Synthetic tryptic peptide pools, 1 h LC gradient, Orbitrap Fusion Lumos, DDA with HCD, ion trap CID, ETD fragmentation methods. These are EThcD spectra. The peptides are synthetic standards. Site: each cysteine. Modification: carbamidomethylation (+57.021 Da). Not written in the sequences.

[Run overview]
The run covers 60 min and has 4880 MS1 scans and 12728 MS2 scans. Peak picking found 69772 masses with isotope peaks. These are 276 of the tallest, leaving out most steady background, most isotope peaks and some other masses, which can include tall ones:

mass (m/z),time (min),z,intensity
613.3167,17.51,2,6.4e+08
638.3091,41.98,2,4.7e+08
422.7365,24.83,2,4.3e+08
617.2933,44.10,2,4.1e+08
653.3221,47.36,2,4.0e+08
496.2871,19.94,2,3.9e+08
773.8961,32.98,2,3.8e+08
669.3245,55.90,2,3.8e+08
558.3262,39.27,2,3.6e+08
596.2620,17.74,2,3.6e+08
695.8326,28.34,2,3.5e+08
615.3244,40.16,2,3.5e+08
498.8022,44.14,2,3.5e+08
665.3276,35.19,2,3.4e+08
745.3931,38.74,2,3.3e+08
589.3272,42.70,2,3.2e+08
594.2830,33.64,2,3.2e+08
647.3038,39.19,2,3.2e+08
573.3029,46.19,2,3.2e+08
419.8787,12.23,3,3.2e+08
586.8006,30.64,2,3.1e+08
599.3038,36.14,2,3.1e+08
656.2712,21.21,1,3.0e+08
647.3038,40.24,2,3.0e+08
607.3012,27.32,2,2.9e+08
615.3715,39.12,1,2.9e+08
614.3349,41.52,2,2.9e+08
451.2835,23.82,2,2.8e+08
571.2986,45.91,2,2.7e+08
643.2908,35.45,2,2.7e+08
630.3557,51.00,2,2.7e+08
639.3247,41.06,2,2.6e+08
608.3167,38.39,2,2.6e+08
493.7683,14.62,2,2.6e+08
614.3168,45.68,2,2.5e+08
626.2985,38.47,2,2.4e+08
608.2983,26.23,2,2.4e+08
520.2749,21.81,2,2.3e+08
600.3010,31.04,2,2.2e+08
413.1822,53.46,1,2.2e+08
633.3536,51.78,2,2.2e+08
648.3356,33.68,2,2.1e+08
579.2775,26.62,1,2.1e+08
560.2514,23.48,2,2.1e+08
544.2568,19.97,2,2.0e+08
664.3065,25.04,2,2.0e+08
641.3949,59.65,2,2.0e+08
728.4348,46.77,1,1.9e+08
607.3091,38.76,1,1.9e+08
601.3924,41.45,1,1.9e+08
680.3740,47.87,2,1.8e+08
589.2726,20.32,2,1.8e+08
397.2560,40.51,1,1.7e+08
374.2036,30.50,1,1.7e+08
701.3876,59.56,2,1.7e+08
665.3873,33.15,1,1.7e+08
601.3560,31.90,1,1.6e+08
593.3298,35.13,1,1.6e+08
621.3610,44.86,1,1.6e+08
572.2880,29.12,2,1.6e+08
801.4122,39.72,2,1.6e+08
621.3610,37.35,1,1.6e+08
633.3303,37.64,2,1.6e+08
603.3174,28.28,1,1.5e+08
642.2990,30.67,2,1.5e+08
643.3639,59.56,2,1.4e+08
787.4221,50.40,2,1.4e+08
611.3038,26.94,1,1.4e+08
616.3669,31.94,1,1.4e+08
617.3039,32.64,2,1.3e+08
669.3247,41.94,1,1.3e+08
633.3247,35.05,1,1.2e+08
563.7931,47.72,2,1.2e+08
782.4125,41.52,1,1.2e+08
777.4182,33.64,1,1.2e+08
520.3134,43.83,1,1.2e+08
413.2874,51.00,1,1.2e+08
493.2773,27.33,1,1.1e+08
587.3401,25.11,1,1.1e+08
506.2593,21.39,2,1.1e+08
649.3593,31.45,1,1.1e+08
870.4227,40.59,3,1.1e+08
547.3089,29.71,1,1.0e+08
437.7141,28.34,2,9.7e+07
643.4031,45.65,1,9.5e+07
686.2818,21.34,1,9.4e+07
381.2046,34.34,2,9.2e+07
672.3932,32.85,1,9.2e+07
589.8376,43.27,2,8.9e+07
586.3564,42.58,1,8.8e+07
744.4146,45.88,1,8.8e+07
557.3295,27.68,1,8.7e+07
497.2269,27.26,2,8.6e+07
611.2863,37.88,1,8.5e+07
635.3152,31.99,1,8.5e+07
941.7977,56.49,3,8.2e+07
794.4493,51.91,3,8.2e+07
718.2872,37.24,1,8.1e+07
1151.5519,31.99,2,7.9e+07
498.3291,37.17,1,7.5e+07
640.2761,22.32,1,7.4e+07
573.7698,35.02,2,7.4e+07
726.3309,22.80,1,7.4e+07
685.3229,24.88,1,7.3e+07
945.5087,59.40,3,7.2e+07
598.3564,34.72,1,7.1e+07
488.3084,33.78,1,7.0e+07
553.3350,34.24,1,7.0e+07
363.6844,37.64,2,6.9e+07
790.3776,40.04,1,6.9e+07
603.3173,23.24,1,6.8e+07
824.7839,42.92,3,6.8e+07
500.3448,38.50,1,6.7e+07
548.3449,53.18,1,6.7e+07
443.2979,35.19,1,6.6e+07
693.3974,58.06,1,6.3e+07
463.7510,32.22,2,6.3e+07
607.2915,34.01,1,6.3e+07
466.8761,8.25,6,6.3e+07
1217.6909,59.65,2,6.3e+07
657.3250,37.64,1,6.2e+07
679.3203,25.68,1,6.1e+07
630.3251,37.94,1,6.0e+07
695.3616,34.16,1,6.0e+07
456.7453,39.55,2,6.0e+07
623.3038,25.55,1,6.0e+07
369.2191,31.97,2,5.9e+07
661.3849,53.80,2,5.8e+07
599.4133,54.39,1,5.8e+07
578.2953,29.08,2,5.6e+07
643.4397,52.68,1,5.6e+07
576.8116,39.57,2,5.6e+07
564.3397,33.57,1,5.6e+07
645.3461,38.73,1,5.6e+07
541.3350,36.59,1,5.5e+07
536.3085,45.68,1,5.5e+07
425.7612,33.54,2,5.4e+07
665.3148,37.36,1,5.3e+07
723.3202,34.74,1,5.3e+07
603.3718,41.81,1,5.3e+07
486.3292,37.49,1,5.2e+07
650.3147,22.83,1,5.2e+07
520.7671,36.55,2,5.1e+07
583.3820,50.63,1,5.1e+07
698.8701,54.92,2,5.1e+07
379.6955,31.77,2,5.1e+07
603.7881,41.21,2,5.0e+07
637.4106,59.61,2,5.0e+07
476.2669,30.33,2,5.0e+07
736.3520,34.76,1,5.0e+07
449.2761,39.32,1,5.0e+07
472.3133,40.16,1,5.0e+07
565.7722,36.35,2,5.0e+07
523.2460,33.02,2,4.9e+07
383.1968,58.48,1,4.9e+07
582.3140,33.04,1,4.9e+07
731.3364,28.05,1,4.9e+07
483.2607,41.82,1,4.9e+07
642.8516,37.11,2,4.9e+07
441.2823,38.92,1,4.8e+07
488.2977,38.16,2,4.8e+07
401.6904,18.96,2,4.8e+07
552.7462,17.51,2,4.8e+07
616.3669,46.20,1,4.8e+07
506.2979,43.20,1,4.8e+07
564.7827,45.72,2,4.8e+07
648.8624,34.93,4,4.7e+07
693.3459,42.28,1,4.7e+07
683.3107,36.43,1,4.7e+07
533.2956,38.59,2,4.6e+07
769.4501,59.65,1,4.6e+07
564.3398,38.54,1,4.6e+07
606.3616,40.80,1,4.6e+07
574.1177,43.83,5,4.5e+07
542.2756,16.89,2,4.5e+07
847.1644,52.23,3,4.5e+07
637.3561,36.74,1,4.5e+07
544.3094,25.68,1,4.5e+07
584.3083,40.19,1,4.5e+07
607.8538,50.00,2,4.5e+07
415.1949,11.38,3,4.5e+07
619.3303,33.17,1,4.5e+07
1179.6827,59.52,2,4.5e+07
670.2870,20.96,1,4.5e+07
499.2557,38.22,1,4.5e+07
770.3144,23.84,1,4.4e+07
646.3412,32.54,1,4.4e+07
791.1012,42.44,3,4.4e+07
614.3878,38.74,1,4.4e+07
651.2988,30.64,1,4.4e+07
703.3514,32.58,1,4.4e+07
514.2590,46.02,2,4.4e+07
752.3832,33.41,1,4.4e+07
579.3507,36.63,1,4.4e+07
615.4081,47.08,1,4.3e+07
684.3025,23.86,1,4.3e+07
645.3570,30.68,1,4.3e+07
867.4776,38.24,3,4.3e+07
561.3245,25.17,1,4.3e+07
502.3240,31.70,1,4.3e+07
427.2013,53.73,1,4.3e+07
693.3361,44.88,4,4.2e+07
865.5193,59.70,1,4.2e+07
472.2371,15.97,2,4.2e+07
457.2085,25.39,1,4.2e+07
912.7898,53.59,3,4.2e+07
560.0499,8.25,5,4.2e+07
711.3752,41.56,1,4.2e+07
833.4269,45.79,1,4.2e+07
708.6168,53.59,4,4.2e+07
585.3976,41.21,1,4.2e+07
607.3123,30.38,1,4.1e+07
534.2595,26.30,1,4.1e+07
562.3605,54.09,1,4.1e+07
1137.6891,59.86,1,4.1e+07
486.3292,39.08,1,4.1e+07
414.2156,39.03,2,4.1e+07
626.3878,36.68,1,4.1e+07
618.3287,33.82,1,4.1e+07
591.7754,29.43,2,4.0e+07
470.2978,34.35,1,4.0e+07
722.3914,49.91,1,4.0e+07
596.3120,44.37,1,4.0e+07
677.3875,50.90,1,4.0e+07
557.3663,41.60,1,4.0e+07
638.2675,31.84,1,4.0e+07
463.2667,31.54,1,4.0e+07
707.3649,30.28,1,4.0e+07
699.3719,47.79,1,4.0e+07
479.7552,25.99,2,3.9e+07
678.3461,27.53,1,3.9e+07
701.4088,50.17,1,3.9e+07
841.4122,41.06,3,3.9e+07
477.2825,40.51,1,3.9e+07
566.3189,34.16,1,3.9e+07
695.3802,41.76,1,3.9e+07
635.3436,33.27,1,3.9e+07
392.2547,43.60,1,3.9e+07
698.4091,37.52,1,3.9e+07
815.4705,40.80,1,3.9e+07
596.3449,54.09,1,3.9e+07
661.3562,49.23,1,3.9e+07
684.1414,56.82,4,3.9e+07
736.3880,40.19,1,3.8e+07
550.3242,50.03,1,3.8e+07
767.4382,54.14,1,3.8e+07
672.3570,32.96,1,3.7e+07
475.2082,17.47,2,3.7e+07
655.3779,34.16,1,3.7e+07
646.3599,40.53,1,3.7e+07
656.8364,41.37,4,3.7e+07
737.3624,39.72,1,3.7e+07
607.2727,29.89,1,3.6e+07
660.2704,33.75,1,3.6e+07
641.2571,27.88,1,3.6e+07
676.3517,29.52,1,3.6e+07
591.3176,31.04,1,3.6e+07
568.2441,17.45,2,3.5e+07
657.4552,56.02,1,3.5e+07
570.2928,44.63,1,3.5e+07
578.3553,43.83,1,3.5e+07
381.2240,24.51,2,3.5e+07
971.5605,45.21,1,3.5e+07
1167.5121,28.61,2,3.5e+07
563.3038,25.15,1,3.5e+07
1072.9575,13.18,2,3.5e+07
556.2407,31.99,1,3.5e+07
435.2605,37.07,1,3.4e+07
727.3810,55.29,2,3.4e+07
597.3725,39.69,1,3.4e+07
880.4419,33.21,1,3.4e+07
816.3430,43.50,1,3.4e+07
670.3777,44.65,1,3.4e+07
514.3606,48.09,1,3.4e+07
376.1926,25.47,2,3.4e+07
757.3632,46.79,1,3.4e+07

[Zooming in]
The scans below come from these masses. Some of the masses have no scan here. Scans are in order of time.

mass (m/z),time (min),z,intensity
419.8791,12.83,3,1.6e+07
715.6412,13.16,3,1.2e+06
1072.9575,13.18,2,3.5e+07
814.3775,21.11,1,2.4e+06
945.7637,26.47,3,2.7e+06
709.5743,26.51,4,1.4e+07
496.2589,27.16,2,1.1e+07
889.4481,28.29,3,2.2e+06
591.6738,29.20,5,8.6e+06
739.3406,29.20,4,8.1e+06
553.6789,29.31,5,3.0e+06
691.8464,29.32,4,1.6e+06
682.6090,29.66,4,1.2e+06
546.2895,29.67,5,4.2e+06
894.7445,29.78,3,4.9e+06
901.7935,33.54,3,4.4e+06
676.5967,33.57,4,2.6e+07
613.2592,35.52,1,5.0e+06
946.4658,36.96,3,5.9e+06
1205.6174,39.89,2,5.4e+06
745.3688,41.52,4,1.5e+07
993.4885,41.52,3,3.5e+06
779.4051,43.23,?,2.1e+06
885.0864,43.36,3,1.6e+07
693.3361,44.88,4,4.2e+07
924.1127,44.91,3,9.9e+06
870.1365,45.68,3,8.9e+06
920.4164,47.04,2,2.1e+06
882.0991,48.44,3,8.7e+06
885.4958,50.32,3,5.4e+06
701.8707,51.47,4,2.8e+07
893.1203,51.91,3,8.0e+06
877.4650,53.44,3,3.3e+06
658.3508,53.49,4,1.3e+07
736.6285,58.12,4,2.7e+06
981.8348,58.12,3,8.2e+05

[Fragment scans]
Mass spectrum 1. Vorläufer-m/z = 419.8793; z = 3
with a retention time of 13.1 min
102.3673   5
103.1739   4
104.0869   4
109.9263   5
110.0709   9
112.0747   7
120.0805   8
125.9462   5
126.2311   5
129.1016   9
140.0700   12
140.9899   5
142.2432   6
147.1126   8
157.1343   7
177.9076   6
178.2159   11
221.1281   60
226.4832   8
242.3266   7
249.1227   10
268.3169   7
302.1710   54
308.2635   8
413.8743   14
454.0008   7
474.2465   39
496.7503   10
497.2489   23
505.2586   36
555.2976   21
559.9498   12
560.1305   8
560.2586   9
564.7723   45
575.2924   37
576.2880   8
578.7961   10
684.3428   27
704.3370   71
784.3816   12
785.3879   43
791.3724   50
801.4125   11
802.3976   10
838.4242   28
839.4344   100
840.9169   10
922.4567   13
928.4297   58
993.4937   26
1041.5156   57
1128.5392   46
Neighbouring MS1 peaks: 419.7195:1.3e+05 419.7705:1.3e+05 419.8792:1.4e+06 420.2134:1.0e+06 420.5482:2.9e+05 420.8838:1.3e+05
Likeliest peptide: none found

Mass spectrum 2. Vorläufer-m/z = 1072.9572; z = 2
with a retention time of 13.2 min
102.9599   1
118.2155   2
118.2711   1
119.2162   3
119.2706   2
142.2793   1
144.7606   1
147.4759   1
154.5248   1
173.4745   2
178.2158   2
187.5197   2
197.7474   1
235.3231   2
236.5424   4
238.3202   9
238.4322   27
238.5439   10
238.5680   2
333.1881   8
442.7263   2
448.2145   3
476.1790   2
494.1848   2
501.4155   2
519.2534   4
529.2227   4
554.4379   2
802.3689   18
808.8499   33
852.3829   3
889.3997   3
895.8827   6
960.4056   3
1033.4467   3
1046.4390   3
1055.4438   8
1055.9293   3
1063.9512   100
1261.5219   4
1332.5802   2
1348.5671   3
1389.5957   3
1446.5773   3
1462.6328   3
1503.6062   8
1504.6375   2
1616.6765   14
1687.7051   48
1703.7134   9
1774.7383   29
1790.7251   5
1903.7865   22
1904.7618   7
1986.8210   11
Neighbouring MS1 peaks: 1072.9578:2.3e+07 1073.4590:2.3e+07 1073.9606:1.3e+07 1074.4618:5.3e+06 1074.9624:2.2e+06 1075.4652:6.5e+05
Likeliest peptide: QPESSPGGGSGGGGGSSPGEADTGR [0.99]
Assigned peaks: y_3 (333.19) | y_4 (448.21) | y_5 (519.25) | b_5 (529.22) | y_8 (802.37) | y_20++ (808.85) | y_9 (889.40) | y_22++ (895.88) | z_10 (960.41) | y_11 (1033.45) | b_13 (1055.44) | precursor-H2O++ (1063.95) | y_15 (1261.52) | z_16 (1332.58) | y_16 (1348.57) | z_17 (1389.60) | z_18 (1446.58) | y_18 (1462.63) | z_19 (1503.61) | y_20 (1616.68) | z_21 (1687.71) | y_21 (1703.71) | z_22 (1774.74) | y_22 (1790.73) | z_23 (1903.79) | c_24-H (1986.82)

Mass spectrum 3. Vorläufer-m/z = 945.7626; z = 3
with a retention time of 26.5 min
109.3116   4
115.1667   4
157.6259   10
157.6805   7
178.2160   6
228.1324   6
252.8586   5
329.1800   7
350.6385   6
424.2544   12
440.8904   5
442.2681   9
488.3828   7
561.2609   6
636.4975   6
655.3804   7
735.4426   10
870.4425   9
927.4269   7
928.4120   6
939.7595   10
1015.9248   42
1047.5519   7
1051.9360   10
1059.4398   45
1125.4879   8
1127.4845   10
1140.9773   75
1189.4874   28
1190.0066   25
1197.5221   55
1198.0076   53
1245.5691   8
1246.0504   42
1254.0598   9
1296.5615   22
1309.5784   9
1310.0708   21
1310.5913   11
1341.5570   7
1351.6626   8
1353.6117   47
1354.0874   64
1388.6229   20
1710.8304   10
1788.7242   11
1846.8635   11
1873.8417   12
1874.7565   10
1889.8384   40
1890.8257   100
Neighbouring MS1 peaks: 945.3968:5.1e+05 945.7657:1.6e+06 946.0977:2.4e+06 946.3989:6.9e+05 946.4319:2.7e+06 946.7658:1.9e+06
Likeliest peptide: LNTIIYSPESTDSGNTHQTHM(+15.99)EESK [0.98]
Assigned peaks: b_2 (228.13) | b_3 (329.18) | b_4-H2O (424.25) | b_4 (442.27) | c_6 (735.44) | precursor-H2O+++ (939.76) | y_18++ (1015.92) | y_19++ (1059.44) | z_9+H (1127.48) | y_20++ (1140.98) | z_21++ (1189.49) | y_21++ (1197.52) | c_22++ (1245.57) | z_22++ (1246.05) | y_22++ (1254.06) | z_23++ (1296.56) | c_23++ (1310.07) | z_11 (1341.56) | c_12 (1351.66) | c_24++ (1353.61) | c_16 (1710.83) | z_16 (1788.72) | c_17-H (1846.86)

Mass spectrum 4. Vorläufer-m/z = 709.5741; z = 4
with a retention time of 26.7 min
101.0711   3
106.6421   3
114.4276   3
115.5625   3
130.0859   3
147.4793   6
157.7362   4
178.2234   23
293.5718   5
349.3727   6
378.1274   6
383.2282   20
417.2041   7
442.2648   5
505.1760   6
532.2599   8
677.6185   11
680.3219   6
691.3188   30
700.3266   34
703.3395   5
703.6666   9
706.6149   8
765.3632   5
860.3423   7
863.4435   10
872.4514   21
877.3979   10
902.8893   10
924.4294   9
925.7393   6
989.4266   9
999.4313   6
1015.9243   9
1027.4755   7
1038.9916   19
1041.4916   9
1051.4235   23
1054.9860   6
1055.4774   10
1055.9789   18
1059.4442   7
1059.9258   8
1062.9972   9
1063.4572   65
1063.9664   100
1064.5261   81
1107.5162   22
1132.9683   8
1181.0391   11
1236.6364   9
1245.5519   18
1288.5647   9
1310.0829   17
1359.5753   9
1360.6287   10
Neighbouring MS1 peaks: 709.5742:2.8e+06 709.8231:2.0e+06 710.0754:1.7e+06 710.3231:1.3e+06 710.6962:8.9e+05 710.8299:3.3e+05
Same neutral mass as scan 3, in a different charge state and at about the same time. Recurring here: that scan's b_4, c_22++, c_23++, y_18++ and y_19++.
Likeliest peptide: LNTIIYSPESTDSGNTHQTHM(+15.99)EESK [0.99]
Assigned peaks: imm(Q) (101.07) | y_1-NH3 (130.09) | b_4 (442.26) | y_18+++ (677.62) | y_19+++ (706.61) | y_7-NH3 (860.34) | y_16++ (902.89) | c_17++ (924.43) | z_8 (989.43) | y_18++ (1015.92) | c_19++ (1038.99) | z_19++ (1051.42) | y_19++ (1059.44) | c_20++ (1107.52) | z_20++ (1132.97) | c_21++ (1181.04) | c_11 (1236.64) | c_22++ (1245.55) | c_23++ (1310.08)

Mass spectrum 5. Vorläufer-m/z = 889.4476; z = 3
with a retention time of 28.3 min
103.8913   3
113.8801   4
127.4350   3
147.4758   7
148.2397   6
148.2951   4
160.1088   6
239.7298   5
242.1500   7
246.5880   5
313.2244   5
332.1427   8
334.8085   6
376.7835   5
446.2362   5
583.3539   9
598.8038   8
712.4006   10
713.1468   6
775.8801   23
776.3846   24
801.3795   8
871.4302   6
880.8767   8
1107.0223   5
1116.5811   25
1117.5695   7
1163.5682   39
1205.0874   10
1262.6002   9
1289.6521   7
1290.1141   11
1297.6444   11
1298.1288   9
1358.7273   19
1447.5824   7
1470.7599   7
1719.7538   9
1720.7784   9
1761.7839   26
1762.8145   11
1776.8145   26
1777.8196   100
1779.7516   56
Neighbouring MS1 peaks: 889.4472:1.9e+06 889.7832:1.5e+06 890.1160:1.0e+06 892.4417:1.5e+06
Likeliest peptide: AAVVPQEHQGVPQEPQGLPDQQASR [0.90]
Assigned peaks: c_2 (160.11) | b_3 (242.15) | z_4+H (446.24) | c_6 (583.35) | y_11++ (598.80) | c_7 (712.40) | y_14++ (775.88) | y_14++ isotope (776.38) | y_7 (801.38) | z_20++ (1107.02) | b_11 (1116.58) | y_21++ (1163.57) | z_22++ (1205.09) | y_24-NH3++ (1289.65) | z_24++ (1290.11) | y_24++ (1298.13) | c_13 (1358.73) | b_14 (1470.76)

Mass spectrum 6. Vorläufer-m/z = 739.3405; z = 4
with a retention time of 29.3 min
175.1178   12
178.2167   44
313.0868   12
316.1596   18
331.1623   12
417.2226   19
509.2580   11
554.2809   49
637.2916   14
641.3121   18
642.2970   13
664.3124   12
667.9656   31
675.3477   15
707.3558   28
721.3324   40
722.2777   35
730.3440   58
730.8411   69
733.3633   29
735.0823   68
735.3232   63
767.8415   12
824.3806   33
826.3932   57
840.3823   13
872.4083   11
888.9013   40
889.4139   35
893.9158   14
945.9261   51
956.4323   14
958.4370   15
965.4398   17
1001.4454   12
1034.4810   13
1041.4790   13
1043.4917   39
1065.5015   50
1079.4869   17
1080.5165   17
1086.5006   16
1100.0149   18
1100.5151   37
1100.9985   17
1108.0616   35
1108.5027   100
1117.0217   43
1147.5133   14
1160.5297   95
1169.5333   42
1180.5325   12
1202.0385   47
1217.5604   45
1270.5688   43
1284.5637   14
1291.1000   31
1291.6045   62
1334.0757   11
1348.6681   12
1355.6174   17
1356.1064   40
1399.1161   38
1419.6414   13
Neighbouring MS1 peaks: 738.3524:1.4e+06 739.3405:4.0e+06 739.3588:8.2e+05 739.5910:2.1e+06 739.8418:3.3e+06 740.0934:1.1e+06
Likeliest peptide: RDQHSQGDVENNHIENQLTSNFESR [0.99]
Assigned peaks: y_1 (175.12) | c_3 (417.22) | c_4 (554.28) | z_5+H (637.29) | c_5 (641.31) | c_11++ (642.30) | b_17+++ (667.97) | y_6-H2O (721.33) | precursor-NH3++++ (735.08) | b_6-NH3 (735.32) | c_13++ (767.84) | z_7 (824.38) | c_7 (826.39) | y_7 (840.38) | c_15++ (888.90) | z_15++ (893.92) | c_16++ (945.93) | z_16++ (958.44) | b_17++ (1001.45) | z_9 (1065.50) | b_19-NH3++ (1100.01) | b_19-NH3++ isotope (1100.52) | b_19++ (1108.50) | c_19++ (1117.02) | c_20++ (1160.53) | c_10 (1169.53) | c_21++ (1217.56) | c_22++ (1291.10) | c_22++ isotope (1291.60) | c_23++ (1355.62) | c_24++ (1399.12)

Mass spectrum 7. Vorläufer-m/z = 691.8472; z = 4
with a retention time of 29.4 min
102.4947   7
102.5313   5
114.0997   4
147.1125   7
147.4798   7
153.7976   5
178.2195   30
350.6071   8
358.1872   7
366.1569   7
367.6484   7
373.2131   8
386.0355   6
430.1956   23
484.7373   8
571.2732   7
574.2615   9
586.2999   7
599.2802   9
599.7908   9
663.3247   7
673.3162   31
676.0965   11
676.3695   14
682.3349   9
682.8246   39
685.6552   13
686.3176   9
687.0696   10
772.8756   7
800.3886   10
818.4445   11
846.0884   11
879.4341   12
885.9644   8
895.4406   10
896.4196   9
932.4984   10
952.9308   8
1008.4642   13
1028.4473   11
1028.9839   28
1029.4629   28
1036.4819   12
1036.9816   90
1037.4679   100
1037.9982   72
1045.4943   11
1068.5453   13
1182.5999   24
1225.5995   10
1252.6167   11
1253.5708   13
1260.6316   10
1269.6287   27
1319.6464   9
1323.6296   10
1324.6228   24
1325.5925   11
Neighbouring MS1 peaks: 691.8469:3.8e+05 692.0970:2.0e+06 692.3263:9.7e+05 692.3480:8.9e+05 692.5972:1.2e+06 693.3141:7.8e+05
Likeliest peptide: (-17.03)-QTVPIHAANLHIM(+15.99)HPHPPQEPSADK [0.90]
Assigned peaks: y_1 (147.11) | y_9++ (484.74) | z_15+++ (574.26) | c_6 (676.37) | y_14++ (800.39) | c_8 (818.44) | z_23+++ (846.09) | c_9 (932.50) | z_19++ (1045.49) | c_19++ (1068.55) | c_23++ (1260.63) | z_12 (1323.63) | z_12+H (1324.62)

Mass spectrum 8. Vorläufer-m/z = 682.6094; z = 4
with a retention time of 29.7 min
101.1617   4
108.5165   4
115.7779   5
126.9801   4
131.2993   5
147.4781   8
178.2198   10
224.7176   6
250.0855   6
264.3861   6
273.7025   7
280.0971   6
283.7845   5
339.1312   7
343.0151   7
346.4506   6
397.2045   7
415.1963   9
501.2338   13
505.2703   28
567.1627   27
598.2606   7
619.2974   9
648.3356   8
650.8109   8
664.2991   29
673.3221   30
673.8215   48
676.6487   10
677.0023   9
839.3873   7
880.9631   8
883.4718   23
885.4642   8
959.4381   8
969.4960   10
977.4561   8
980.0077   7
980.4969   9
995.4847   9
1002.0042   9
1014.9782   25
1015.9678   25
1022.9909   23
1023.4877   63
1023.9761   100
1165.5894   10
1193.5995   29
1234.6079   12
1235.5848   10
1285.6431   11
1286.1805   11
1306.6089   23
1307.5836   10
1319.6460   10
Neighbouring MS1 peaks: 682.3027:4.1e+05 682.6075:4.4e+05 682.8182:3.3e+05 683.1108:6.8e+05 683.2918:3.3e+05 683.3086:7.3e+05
Likeliest peptide: VVTPSHHPHTPLPTNQTPCPLGAIR [0.90]
Assigned peaks: c_9++ (505.27) | c_16++ (880.96) | y_8 (883.47) | c_18++ (980.01) | c_22++ (1193.60) | c_24++ (1285.64)

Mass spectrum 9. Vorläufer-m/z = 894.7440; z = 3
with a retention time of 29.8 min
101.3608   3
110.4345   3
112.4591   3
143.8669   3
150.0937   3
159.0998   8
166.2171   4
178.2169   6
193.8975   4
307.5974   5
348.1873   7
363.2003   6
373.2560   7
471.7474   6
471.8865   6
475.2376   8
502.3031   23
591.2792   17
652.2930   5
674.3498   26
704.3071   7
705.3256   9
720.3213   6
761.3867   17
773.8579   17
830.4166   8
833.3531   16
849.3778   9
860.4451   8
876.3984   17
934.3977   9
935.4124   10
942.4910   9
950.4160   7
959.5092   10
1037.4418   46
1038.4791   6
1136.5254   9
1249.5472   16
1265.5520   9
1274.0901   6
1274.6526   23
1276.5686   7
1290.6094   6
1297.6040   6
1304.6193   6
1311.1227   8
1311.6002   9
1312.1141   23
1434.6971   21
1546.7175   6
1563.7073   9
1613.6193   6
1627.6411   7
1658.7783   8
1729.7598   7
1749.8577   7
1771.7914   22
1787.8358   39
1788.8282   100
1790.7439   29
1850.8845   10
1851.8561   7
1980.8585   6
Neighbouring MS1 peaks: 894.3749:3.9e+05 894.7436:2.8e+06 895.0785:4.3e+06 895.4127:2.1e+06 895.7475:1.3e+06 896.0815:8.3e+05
Likeliest peptide: NKIEDGSVVLDSCEVSTENDQSTR [0.99]
Assigned peaks: z_1 (159.10) | z_3+H (348.19) | y_3 (363.20) | c_3 (373.26) | b_9++ (471.75) | z_4 (475.24) | c_4 (502.30) | c_6 (674.35) | z_6 (704.31) | y_6 (720.32) | c_7 (761.39) | b_14++ (773.86) | z_7 (833.35) | y_7 (849.38) | c_8 (860.45) | z_8 (934.40) | z_8+H (935.41) | b_9 (942.49) | y_8 (950.42) | c_9 (959.51) | y_9 (1037.44) | y_10 (1136.53) | z_11 (1249.55) | y_11 (1265.55) | c_12 (1274.65) | z_23++ (1276.57) | c_13 (1434.70) | b_14 (1546.72) | c_14 (1563.71) | y_14 (1627.64) | c_16 (1749.86) | c_17 (1850.88)

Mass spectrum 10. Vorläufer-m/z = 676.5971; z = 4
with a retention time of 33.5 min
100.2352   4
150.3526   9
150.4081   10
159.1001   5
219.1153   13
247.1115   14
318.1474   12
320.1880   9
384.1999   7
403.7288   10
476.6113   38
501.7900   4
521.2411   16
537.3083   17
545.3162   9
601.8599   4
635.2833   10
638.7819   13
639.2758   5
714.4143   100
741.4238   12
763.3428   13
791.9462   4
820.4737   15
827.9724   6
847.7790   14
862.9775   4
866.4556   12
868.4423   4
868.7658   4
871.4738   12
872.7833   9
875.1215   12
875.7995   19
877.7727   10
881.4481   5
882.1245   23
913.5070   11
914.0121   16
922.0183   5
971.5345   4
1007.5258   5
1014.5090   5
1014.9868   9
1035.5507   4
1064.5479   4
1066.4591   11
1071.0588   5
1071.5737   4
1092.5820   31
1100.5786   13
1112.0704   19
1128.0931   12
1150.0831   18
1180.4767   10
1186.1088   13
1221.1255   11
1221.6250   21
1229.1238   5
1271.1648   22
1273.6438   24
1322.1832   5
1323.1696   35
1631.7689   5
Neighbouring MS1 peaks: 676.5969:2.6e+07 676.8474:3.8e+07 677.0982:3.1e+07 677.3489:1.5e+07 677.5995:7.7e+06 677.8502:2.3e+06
Likeliest peptide: M(+15.99)VAADNQDTSNLPQLAVPAPRVSHR [0.99]
Assigned peaks: z_1 (159.10) | a_2 (219.12) | b_2 (247.11) | b_3 (318.15) | z_3+H (384.20) | z_7++ (403.73) | y_13+++ (476.61) | z_9++ (501.79) | c_5 (521.24) | z_10++ (537.31) | y_10++ (545.32) | y_11++ (601.86) | c_6 (635.28) | y_13++ (714.41) | c_7 (763.34) | y_15++ (827.97) | y_16-NH3++ (862.98) | y_17-NH3++ (913.51) | z_17++ (914.01) | y_17++ (922.02) | z_18++ (971.53) | z_19++ (1035.55) | c_10 (1066.46) | z_20++ (1092.58) | y_20++ (1100.58) | c_21++ (1112.07) | z_21++ (1150.08) | c_11 (1180.48) | z_23++ (1221.13) | z_23++ isotope (1221.63) | y_23++ (1229.12) | c_24++ (1273.64) | c_15 (1631.77)

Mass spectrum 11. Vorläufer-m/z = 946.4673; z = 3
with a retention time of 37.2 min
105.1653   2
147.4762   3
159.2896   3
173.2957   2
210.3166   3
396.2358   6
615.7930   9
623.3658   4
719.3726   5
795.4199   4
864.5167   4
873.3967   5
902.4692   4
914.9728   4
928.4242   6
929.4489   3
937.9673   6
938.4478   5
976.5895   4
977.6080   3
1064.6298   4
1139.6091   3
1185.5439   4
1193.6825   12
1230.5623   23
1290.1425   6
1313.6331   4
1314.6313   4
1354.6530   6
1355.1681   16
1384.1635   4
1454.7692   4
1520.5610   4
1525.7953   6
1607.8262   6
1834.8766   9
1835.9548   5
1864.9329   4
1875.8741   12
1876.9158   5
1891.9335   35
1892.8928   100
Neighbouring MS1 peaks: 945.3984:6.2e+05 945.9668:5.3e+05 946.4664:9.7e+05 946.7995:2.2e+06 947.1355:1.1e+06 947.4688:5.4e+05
Likeliest peptide: HIQQVALGISENM(+15.99)AVPLM(+15.99)PDQQEEK [0.99]
Assigned peaks: c_3 (396.24) | y_10++ (615.79) | c_5 (623.37) | b_13++ (719.37) | b_15-H2O++ (795.42) | c_8 (864.52) | y_7 (873.40) | c_9-H (976.59) | c_9 (977.61) | c_10 (1064.63) | c_11 (1193.68) | y_10 (1230.56) | c_23++ (1290.14) | z_11 (1313.63) | z_11+H (1314.63) | c_24++ (1354.65) | c_13 (1454.77) | c_14 (1525.80) | b_15 (1607.83)

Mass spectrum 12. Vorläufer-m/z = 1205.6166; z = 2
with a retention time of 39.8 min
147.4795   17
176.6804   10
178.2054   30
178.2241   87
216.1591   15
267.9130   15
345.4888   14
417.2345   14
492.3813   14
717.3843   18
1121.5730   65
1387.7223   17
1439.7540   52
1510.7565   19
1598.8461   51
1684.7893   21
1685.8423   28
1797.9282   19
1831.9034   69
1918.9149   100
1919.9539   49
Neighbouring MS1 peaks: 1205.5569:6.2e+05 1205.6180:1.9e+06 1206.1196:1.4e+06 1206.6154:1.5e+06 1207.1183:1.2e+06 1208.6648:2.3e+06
Likeliest peptide: APPPLSFSSSPPSPASSVSLNQGAK [0.90]
Assigned peaks: y_7 (717.38) | y_23++ (1121.57) | y_15 (1439.75) | z_16 (1510.76) | z_18+H (1685.84) | c_19 (1797.93) | z_19 (1831.90) | z_20 (1918.91)

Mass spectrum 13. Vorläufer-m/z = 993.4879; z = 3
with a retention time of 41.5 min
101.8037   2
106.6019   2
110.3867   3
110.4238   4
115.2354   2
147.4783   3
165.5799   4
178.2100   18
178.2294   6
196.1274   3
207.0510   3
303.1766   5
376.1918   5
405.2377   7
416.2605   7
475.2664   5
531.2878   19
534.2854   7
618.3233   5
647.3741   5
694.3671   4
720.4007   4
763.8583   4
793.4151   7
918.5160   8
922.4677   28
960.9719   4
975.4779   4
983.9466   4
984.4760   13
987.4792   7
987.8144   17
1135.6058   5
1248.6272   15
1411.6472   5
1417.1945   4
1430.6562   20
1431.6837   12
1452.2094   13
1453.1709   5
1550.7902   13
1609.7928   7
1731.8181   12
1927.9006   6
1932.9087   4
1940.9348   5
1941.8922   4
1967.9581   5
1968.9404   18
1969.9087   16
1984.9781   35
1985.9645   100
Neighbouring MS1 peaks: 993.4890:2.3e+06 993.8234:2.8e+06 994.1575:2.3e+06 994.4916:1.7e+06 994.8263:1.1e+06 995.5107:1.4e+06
Likeliest peptide: ERLDYVEEHQNLSTNSETLGIEVFR [0.99]
Assigned peaks: c_2 (303.18) | z_3 (405.24) | c_3 (416.26) | c_4 (531.29) | z_4 (534.29) | z_5 (647.37) | y_6 (720.40) | b_12++ (763.86) | c_6 (793.42) | z_8 (918.52) | c_7 (922.47) | precursor-H2O+++ (987.48) | precursor-NH3+++ (987.81) | z_11 (1248.63) | z_24++ (1417.19) | c_11 (1430.66) | c_14 (1731.82) | c_16 (1932.91)

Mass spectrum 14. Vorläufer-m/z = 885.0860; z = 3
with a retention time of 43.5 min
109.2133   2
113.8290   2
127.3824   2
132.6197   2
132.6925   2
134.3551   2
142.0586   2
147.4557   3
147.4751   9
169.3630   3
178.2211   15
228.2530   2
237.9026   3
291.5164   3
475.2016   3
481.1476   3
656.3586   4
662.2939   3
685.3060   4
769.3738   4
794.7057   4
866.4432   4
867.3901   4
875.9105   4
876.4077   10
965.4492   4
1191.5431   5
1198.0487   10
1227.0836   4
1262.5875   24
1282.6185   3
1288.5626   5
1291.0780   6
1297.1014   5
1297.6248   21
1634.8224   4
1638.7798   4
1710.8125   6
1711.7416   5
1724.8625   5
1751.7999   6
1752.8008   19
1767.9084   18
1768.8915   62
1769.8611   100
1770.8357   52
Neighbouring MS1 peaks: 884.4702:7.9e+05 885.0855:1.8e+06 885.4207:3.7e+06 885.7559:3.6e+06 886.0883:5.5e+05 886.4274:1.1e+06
Likeliest peptide: SPSPSDPDYGLPPLAGHSLSWTDEK [0.90]
Assigned peaks: y_4-NH3 (475.20) | z_5 (662.29) | c_7 (685.31) | y_14++ (769.37) | y_22+++ (794.71) | y_8 (965.45) | y_22++ (1191.54) | c_23++ (1198.05) | z_23++ (1227.08) | c_24++ (1262.59) | z_15 (1634.82)

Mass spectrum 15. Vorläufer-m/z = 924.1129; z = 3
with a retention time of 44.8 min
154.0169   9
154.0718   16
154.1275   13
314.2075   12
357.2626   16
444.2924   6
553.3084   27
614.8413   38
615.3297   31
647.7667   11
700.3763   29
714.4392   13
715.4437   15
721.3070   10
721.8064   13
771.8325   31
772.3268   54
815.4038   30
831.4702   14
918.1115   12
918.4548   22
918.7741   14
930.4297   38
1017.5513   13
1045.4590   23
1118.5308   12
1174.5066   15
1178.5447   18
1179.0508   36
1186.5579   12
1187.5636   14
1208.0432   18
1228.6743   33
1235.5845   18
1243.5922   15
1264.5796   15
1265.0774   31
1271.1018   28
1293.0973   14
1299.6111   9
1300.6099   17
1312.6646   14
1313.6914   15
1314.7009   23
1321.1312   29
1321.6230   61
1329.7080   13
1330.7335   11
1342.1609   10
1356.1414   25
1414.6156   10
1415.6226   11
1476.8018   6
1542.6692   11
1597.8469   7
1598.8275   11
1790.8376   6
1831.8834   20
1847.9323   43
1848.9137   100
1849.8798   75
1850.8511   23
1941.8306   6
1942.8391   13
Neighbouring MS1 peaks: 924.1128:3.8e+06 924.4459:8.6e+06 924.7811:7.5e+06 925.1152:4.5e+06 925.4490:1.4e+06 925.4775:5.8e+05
Likeliest peptide: LGDIHFDDDEHFTPPTSDTGISLLK [0.99]
Assigned peaks: int. ISL (314.21) | z_3 (357.26) | z_4 (444.29) | c_5 (553.31) | y_12++ (614.84) | b_11++ (647.77) | c_6 (700.38) | y_7-NH3 (714.44) | z_7 (715.44) | b_12++ (721.31) | b_12++ isotope (721.81) | b_13++ (771.83) | c_7 (815.40) | precursor-H2O+++ (918.11) | c_8 (930.43) | y_10-NH3 (1017.55) | c_9 (1045.46) | c_10 (1174.51) | z_21++ (1178.54) | z_21++ isotope (1179.05) | y_21++ (1186.56) | c_22++ (1208.04) | y_12 (1228.67) | c_23++ (1264.58) | c_23++ isotope (1265.08) | y_23++ (1300.61) | z_13 (1313.69) | z_13 isotope (1314.70) | c_24++ (1321.13) | c_24++ isotope (1321.62) | y_13 (1329.71) | y_14 (1476.80) | b_13 (1542.67) | z_15 (1597.85) | c_17 (1941.83) | c_17 isotope (1942.84)

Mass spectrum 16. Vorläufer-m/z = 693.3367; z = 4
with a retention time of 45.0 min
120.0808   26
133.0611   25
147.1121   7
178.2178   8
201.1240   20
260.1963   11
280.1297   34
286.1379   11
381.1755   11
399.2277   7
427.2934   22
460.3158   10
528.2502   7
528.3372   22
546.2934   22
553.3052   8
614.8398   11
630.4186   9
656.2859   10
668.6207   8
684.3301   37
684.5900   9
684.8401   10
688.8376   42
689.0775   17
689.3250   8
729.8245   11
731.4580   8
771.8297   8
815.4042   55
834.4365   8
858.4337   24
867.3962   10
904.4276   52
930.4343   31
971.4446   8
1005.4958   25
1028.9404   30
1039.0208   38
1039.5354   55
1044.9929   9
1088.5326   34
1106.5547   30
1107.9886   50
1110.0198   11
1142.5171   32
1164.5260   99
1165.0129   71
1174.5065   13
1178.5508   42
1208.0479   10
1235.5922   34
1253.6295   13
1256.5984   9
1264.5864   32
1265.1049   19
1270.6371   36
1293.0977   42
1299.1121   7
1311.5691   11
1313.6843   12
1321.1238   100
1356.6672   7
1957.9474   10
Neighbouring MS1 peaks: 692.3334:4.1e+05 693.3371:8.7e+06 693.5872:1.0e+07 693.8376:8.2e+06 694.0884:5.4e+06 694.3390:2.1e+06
Same neutral mass as scan 15, in a different charge state and at about the same time. The peaks in common include scan 15's c_8, c_10, c_22++, c_23++, c_24++, y_12++, z_13 and z_21++.
Likeliest peptide: LGDIHFDDDEHFTPPTSDTGISLLK [0.99]
Assigned peaks: imm(F) (120.08) | y_1 (147.11) | int. IS (201.12) | y_2 (260.20) | b_3 (286.14) | b_4 (399.23) | int. ISLL (427.29) | y_4 (460.32) | c_5 (553.31) | y_12++ (614.84) | y_6 (630.42) | c_11++ (656.29) | precursor-H2O++++ (688.84) | precursor-NH3++++ (689.08) | precursor-NH3++++ isotope (689.33) | c_12++ (729.82) | y_7 (731.46) | b_13++ (771.83) | c_7 (815.40) | y_23+++ (867.40) | c_8 (930.43) | c_17++ (971.44) | c_18++ (1028.94) | c_20++ (1107.99) | z_20++ (1110.02) | c_21++ (1164.53) | c_10 (1174.51) | z_21++ (1178.55) | c_22++ (1208.05) | c_23++ (1264.59) | c_11 (1311.57) | z_13 (1313.68) | c_24++ (1321.12) | z_18+H (1957.95)

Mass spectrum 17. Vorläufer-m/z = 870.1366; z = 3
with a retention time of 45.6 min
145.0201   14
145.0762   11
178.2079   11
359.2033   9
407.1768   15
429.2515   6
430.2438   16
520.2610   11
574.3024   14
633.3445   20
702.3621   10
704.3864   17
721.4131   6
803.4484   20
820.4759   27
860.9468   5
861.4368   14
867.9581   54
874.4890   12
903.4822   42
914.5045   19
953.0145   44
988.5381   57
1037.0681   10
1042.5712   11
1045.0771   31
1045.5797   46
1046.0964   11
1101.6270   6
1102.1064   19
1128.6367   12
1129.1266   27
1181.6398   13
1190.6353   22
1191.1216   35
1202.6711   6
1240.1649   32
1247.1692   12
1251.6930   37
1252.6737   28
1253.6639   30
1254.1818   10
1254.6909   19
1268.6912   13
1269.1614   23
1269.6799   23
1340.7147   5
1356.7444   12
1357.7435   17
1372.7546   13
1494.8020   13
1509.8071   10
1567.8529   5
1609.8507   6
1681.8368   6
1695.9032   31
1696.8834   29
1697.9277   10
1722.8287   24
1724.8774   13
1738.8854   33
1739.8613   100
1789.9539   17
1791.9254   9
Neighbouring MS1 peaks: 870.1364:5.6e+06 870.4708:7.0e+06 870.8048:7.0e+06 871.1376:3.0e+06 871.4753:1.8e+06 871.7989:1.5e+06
Likeliest peptide: VFCLLAVAPGAHSQVQLVQSGAEVK [0.99]
Assigned peaks: z_3 (359.20) | b_3 (407.18) | z_4 (430.24) | b_4 (520.26) | z_6 (574.30) | b_5 (633.34) | z_7 (702.36) | b_6 (704.39) | c_6 (721.41) | b_7 (803.45) | c_7 (820.48) | y_17++ (867.96) | b_8 (874.49) | y_18++ (903.48) | z_9 (914.50) | y_19++ (953.01) | y_20++ (988.54) | z_21++ (1037.07) | z_10 (1042.57) | y_21++ (1045.08) | c_10 (1045.58) | y_22++ (1101.63) | y_23++ (1181.64) | c_23++ (1190.64) | c_24++ (1240.16) | z_24++ (1247.17) | c_12-H (1252.67) | c_12 (1253.66) | y_12-NH3 (1268.69) | z_12 (1269.68) | c_13 (1340.71) | z_13 (1356.74) | z_13+H (1357.74) | y_13 (1372.75) | z_14+H (1494.80) | y_14 (1509.81) | c_15 (1567.85) | c_16 (1695.90) | z_18 (1789.95) | b_17 (1791.93)

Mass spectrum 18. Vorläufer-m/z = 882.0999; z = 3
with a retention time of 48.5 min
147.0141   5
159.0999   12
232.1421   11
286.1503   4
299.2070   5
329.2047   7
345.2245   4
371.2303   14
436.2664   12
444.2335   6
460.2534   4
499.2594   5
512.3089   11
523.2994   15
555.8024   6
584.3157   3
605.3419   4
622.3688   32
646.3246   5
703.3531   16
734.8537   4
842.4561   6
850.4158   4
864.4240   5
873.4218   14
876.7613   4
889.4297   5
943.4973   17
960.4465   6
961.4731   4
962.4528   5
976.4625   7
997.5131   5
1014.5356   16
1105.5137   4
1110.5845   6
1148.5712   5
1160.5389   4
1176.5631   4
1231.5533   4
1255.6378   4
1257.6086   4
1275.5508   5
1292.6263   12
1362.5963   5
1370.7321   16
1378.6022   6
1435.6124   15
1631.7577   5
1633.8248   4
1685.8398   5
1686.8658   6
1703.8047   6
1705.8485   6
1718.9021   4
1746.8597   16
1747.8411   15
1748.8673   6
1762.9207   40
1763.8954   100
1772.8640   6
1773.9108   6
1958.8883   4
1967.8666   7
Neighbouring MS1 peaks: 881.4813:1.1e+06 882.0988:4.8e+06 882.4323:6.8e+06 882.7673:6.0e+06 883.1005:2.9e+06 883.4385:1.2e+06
Likeliest peptide: APLHSVGYTALVGSDAESWGWDLGR [0.99]
Assigned peaks: z_1 (159.10) | y_2 (232.14) | c_3 (299.21) | z_3 (329.20) | y_3 (345.22) | c_4 (436.27) | z_4 (444.23) | y_4 (460.25) | b_10++ (499.26) | c_5 (523.30) | b_11++ (555.80) | b_6 (605.34) | c_6 (622.37) | y_5 (646.32) | y_6 (703.35) | c_8 (842.46) | z_7 (873.42) | y_7 (889.43) | c_9 (943.50) | z_8 (960.45) | b_19-H2O++ (962.45) | y_8 (976.46) | b_10 (997.51) | c_10 (1014.54) | y_9 (1105.51) | b_11 (1110.58) | z_10 (1160.54) | y_10 (1176.56) | z_11 (1275.55) | z_12 (1362.60) | c_14 (1370.73) | y_12 (1378.60) | y_13 (1435.61) | z_15 (1631.76) | c_17 (1685.84) | z_16+H (1703.80) | c_18 (1772.86)

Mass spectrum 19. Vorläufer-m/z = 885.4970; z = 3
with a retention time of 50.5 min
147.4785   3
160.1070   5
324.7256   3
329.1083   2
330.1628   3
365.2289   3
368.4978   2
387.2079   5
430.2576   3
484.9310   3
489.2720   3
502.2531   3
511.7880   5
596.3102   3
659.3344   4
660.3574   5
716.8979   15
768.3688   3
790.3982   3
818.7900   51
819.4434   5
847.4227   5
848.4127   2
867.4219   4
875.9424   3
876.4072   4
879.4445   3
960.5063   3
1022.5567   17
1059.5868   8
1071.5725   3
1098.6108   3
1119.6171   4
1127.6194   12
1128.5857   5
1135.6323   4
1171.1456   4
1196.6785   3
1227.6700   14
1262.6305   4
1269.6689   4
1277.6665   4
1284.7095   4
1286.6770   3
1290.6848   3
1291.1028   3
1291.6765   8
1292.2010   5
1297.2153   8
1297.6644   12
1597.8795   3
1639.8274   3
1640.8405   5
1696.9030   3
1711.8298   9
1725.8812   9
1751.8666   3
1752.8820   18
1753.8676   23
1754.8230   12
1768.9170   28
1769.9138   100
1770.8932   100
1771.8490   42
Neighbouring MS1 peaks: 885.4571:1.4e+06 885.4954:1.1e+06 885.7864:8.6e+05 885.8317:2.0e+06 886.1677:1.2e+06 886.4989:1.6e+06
Likeliest peptide: TVPSQIM(+15.99)GLVVVAHALPPPTINEVR [0.90]
Assigned peaks: z_3 (387.21) | y_9++ (511.79) | c_7 (790.40) | c_8 (847.42) | c_9 (960.51) | y_9 (1022.56) | c_10 (1059.59) | z_10 (1119.62) | z_21++ (1127.62) | y_10 (1135.63) | z_22++ (1171.15) | y_23++ (1227.67)

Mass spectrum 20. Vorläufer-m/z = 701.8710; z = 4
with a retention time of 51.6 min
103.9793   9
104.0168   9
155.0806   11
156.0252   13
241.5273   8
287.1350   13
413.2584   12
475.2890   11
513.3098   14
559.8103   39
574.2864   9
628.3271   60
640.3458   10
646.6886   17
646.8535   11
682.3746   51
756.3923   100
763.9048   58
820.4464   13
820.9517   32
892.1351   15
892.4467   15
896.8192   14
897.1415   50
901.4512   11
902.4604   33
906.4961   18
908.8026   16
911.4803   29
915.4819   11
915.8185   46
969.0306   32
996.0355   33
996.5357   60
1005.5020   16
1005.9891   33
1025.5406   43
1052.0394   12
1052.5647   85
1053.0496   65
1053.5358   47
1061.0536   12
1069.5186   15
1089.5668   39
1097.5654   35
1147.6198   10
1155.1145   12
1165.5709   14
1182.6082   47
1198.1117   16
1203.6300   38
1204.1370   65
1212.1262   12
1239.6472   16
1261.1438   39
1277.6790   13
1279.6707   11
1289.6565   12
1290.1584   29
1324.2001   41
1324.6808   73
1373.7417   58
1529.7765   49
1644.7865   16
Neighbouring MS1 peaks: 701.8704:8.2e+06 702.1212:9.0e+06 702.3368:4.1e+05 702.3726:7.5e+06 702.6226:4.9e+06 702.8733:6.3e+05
Likeliest peptide: IPGDLDQEPSLLYADLDHLALSRPR [0.99]
Assigned peaks: int. PG (155.08) | z_3+H (413.26) | y_8++ (475.29) | c_5 (513.31) | c_6 (628.33) | y_11++ (646.85) | y_12++ (682.37) | c_7 (756.39) | y_13++ (763.90) | y_14++ (820.45) | z_24+++ (892.45) | y_17++ (969.03) | c_18++ (1005.50) | z_18++ (1025.54) | b_19++ (1053.54) | c_10 (1069.52) | z_19++ (1089.57) | y_19++ (1097.57) | y_20++ (1155.11) | b_11 (1165.57) | c_11 (1182.61) | z_21++ (1203.63) | z_21++ isotope (1204.14) | z_22++ (1261.14) | z_23++ (1289.66) | z_23++ isotope (1290.16) | c_24++ (1324.20) | c_14 (1529.78) | c_15 (1644.79)

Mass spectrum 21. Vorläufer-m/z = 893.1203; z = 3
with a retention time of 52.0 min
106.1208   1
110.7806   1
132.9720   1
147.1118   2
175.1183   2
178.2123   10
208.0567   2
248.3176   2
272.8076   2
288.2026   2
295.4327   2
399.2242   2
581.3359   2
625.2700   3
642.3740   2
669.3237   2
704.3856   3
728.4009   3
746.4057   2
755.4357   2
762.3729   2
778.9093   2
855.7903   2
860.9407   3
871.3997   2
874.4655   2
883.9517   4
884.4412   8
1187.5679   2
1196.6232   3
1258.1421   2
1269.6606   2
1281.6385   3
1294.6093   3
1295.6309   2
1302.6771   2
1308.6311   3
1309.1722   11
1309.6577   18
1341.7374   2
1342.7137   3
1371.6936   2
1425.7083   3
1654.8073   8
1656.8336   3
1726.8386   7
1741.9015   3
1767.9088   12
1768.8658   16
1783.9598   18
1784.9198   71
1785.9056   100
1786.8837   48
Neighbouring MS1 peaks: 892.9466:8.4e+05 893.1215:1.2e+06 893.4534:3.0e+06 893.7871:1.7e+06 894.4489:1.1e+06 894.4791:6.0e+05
Likeliest peptide: DPGNHSSVTESILAGLSEQPELQLR [0.90]
Assigned peaks: y_1 (175.12) | y_2 (288.20) | c_6 (625.27) | z_5 (642.37) | b_13++ (669.32) | y_6 (755.44) | z_10 (1196.62) | y_11 (1269.66) | y_24++ (1281.64) | c_14 (1425.71)

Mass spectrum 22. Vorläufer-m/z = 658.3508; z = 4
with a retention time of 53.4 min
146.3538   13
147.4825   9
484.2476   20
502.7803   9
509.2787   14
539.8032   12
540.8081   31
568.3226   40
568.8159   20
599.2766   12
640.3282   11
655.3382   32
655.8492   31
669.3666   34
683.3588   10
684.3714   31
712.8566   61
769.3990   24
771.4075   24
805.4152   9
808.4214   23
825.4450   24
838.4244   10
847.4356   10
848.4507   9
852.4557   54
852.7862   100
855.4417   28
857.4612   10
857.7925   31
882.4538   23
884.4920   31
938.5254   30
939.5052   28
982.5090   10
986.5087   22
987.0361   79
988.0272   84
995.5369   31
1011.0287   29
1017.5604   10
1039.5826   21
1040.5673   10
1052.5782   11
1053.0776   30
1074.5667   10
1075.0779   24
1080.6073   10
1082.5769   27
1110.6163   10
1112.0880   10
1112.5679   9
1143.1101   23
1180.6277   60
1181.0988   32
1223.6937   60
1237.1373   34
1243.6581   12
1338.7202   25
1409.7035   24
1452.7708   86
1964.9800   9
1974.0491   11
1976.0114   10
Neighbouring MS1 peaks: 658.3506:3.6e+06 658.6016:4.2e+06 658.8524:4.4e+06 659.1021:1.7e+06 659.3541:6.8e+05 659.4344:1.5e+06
Likeliest peptide: ETVHDLLLTALDGGDPVLSGTTHIR [0.99]
Assigned peaks: c_4 (484.25) | b_9-H2O++ (502.78) | y_4-NH3 (509.28) | y_10++ (540.81) | c_5 (599.28) | y_13++ (655.34) | z_6+H (669.37) | y_6 (684.37) | y_14++ (712.86) | y_15++ (769.40) | y_7 (771.41) | b_7 (808.42) | c_7 (825.45) | z_17++ (847.44) | y_17++ (855.44) | c_17++ (882.45) | y_8 (884.49) | c_8 (938.53) | c_19++ (982.51) | c_20++ (1011.03) | c_9 (1039.58) | z_21++ (1074.57) | z_21++ isotope (1075.08) | y_10 (1080.61) | y_21++ (1082.58) | c_10 (1110.62) | c_22++ (1112.09) | z_22++ (1143.11) | c_23++ (1180.63) | c_11 (1223.69) | c_24++ (1237.14) | c_12 (1338.72) | z_14+H (1409.70) | c_14 (1452.77)

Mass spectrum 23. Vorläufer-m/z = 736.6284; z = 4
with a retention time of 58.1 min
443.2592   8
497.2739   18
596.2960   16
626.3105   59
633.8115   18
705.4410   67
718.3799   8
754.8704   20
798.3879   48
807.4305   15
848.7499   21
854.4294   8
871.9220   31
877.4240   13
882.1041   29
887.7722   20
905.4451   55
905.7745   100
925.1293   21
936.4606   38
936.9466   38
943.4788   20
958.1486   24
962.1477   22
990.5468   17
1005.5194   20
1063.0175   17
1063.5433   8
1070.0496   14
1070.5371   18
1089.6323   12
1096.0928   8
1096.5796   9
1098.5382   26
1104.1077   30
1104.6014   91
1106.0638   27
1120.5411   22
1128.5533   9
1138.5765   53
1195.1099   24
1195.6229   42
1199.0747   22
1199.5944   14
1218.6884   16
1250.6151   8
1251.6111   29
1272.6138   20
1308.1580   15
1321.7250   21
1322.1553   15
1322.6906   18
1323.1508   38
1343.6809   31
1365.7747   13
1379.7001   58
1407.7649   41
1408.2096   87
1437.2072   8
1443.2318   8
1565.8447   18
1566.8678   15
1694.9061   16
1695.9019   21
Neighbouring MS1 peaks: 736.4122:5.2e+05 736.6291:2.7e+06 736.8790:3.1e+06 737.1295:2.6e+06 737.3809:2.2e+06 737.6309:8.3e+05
Likeliest peptide: GLLTFRDVAVEFSLEEWEHLEPAQK [0.99]
Assigned peaks: y_4 (443.26) | y_10++ (633.81) | c_6 (705.44) | b_13++ (718.38) | y_12++ (754.87) | y_13++ (798.39) | z_7+H (807.43) | y_14++ (871.92) | z_22+++ (882.10) | y_23+++ (925.13) | y_15++ (936.46) | c_17++ (1005.52) | z_18++ (1063.02) | c_18++ (1070.05) | c_10 (1089.63) | z_19++ (1120.54) | y_19++ (1128.55) | c_19++ (1138.58) | c_20++ (1195.11) | c_11 (1218.69) | z_10 (1250.62) | c_22++ (1308.16) | y_22-NH3++ (1322.16) | c_23++ (1343.68) | c_12 (1365.77) | c_14 (1565.84) | c_15 (1694.91) | c_15 isotope (1695.90)

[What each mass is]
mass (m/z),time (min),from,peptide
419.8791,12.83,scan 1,unassigned
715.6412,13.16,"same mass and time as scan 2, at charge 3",QPESSPGGGSGGGGGSSPGEADTGR
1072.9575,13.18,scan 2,QPESSPGGGSGGGGGSSPGEADTGR
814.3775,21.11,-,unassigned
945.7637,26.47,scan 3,LNTIIYSPESTDSGNTHQTHM(+15.99)EESK
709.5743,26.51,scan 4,LNTIIYSPESTDSGNTHQTHM(+15.99)EESK
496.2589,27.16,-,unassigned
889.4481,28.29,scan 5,AAVVPQEHQGVPQEPQGLPDQQASR
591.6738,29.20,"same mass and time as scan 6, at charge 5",RDQHSQGDVENNHIENQLTSNFESR
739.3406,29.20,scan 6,RDQHSQGDVENNHIENQLTSNFESR
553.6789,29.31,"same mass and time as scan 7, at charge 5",(-17.03)-QTVPIHAANLHIM(+15.99)HPHPPQEPSADK
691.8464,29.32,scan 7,(-17.03)-QTVPIHAANLHIM(+15.99)HPHPPQEPSADK
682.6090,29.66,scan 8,VVTPSHHPHTPLPTNQTPCPLGAIR
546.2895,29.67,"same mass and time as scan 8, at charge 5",VVTPSHHPHTPLPTNQTPCPLGAIR
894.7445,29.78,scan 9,NKIEDGSVVLDSCEVSTENDQSTR
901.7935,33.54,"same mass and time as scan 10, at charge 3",M(+15.99)VAADNQDTSNLPQLAVPAPRVSHR
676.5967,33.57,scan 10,M(+15.99)VAADNQDTSNLPQLAVPAPRVSHR
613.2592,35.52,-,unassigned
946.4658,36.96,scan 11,HIQQVALGISENM(+15.99)AVPLM(+15.99)PDQQEEK
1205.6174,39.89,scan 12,APPPLSFSSSPPSPASSVSLNQGAK
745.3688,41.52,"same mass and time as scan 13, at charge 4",ERLDYVEEHQNLSTNSETLGIEVFR
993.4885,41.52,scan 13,ERLDYVEEHQNLSTNSETLGIEVFR
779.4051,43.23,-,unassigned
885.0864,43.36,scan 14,SPSPSDPDYGLPPLAGHSLSWTDEK
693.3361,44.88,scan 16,LGDIHFDDDEHFTPPTSDTGISLLK
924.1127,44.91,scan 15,LGDIHFDDDEHFTPPTSDTGISLLK
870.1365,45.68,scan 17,VFCLLAVAPGAHSQVQLVQSGAEVK
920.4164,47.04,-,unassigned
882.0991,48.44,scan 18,APLHSVGYTALVGSDAESWGWDLGR
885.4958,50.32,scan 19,TVPSQIM(+15.99)GLVVVAHALPPPTINEVR
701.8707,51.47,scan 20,IPGDLDQEPSLLYADLDHLALSRPR
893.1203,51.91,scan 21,DPGNHSSVTESILAGLSEQPELQLR
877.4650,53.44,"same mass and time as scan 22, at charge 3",ETVHDLLLTALDGGDPVLSGTTHIR
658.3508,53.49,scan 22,ETVHDLLLTALDGGDPVLSGTTHIR
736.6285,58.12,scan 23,GLLTFRDVAVEFSLEEWEHLEPAQK
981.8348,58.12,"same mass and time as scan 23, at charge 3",GLLTFRDVAVEFSLEEWEHLEPAQK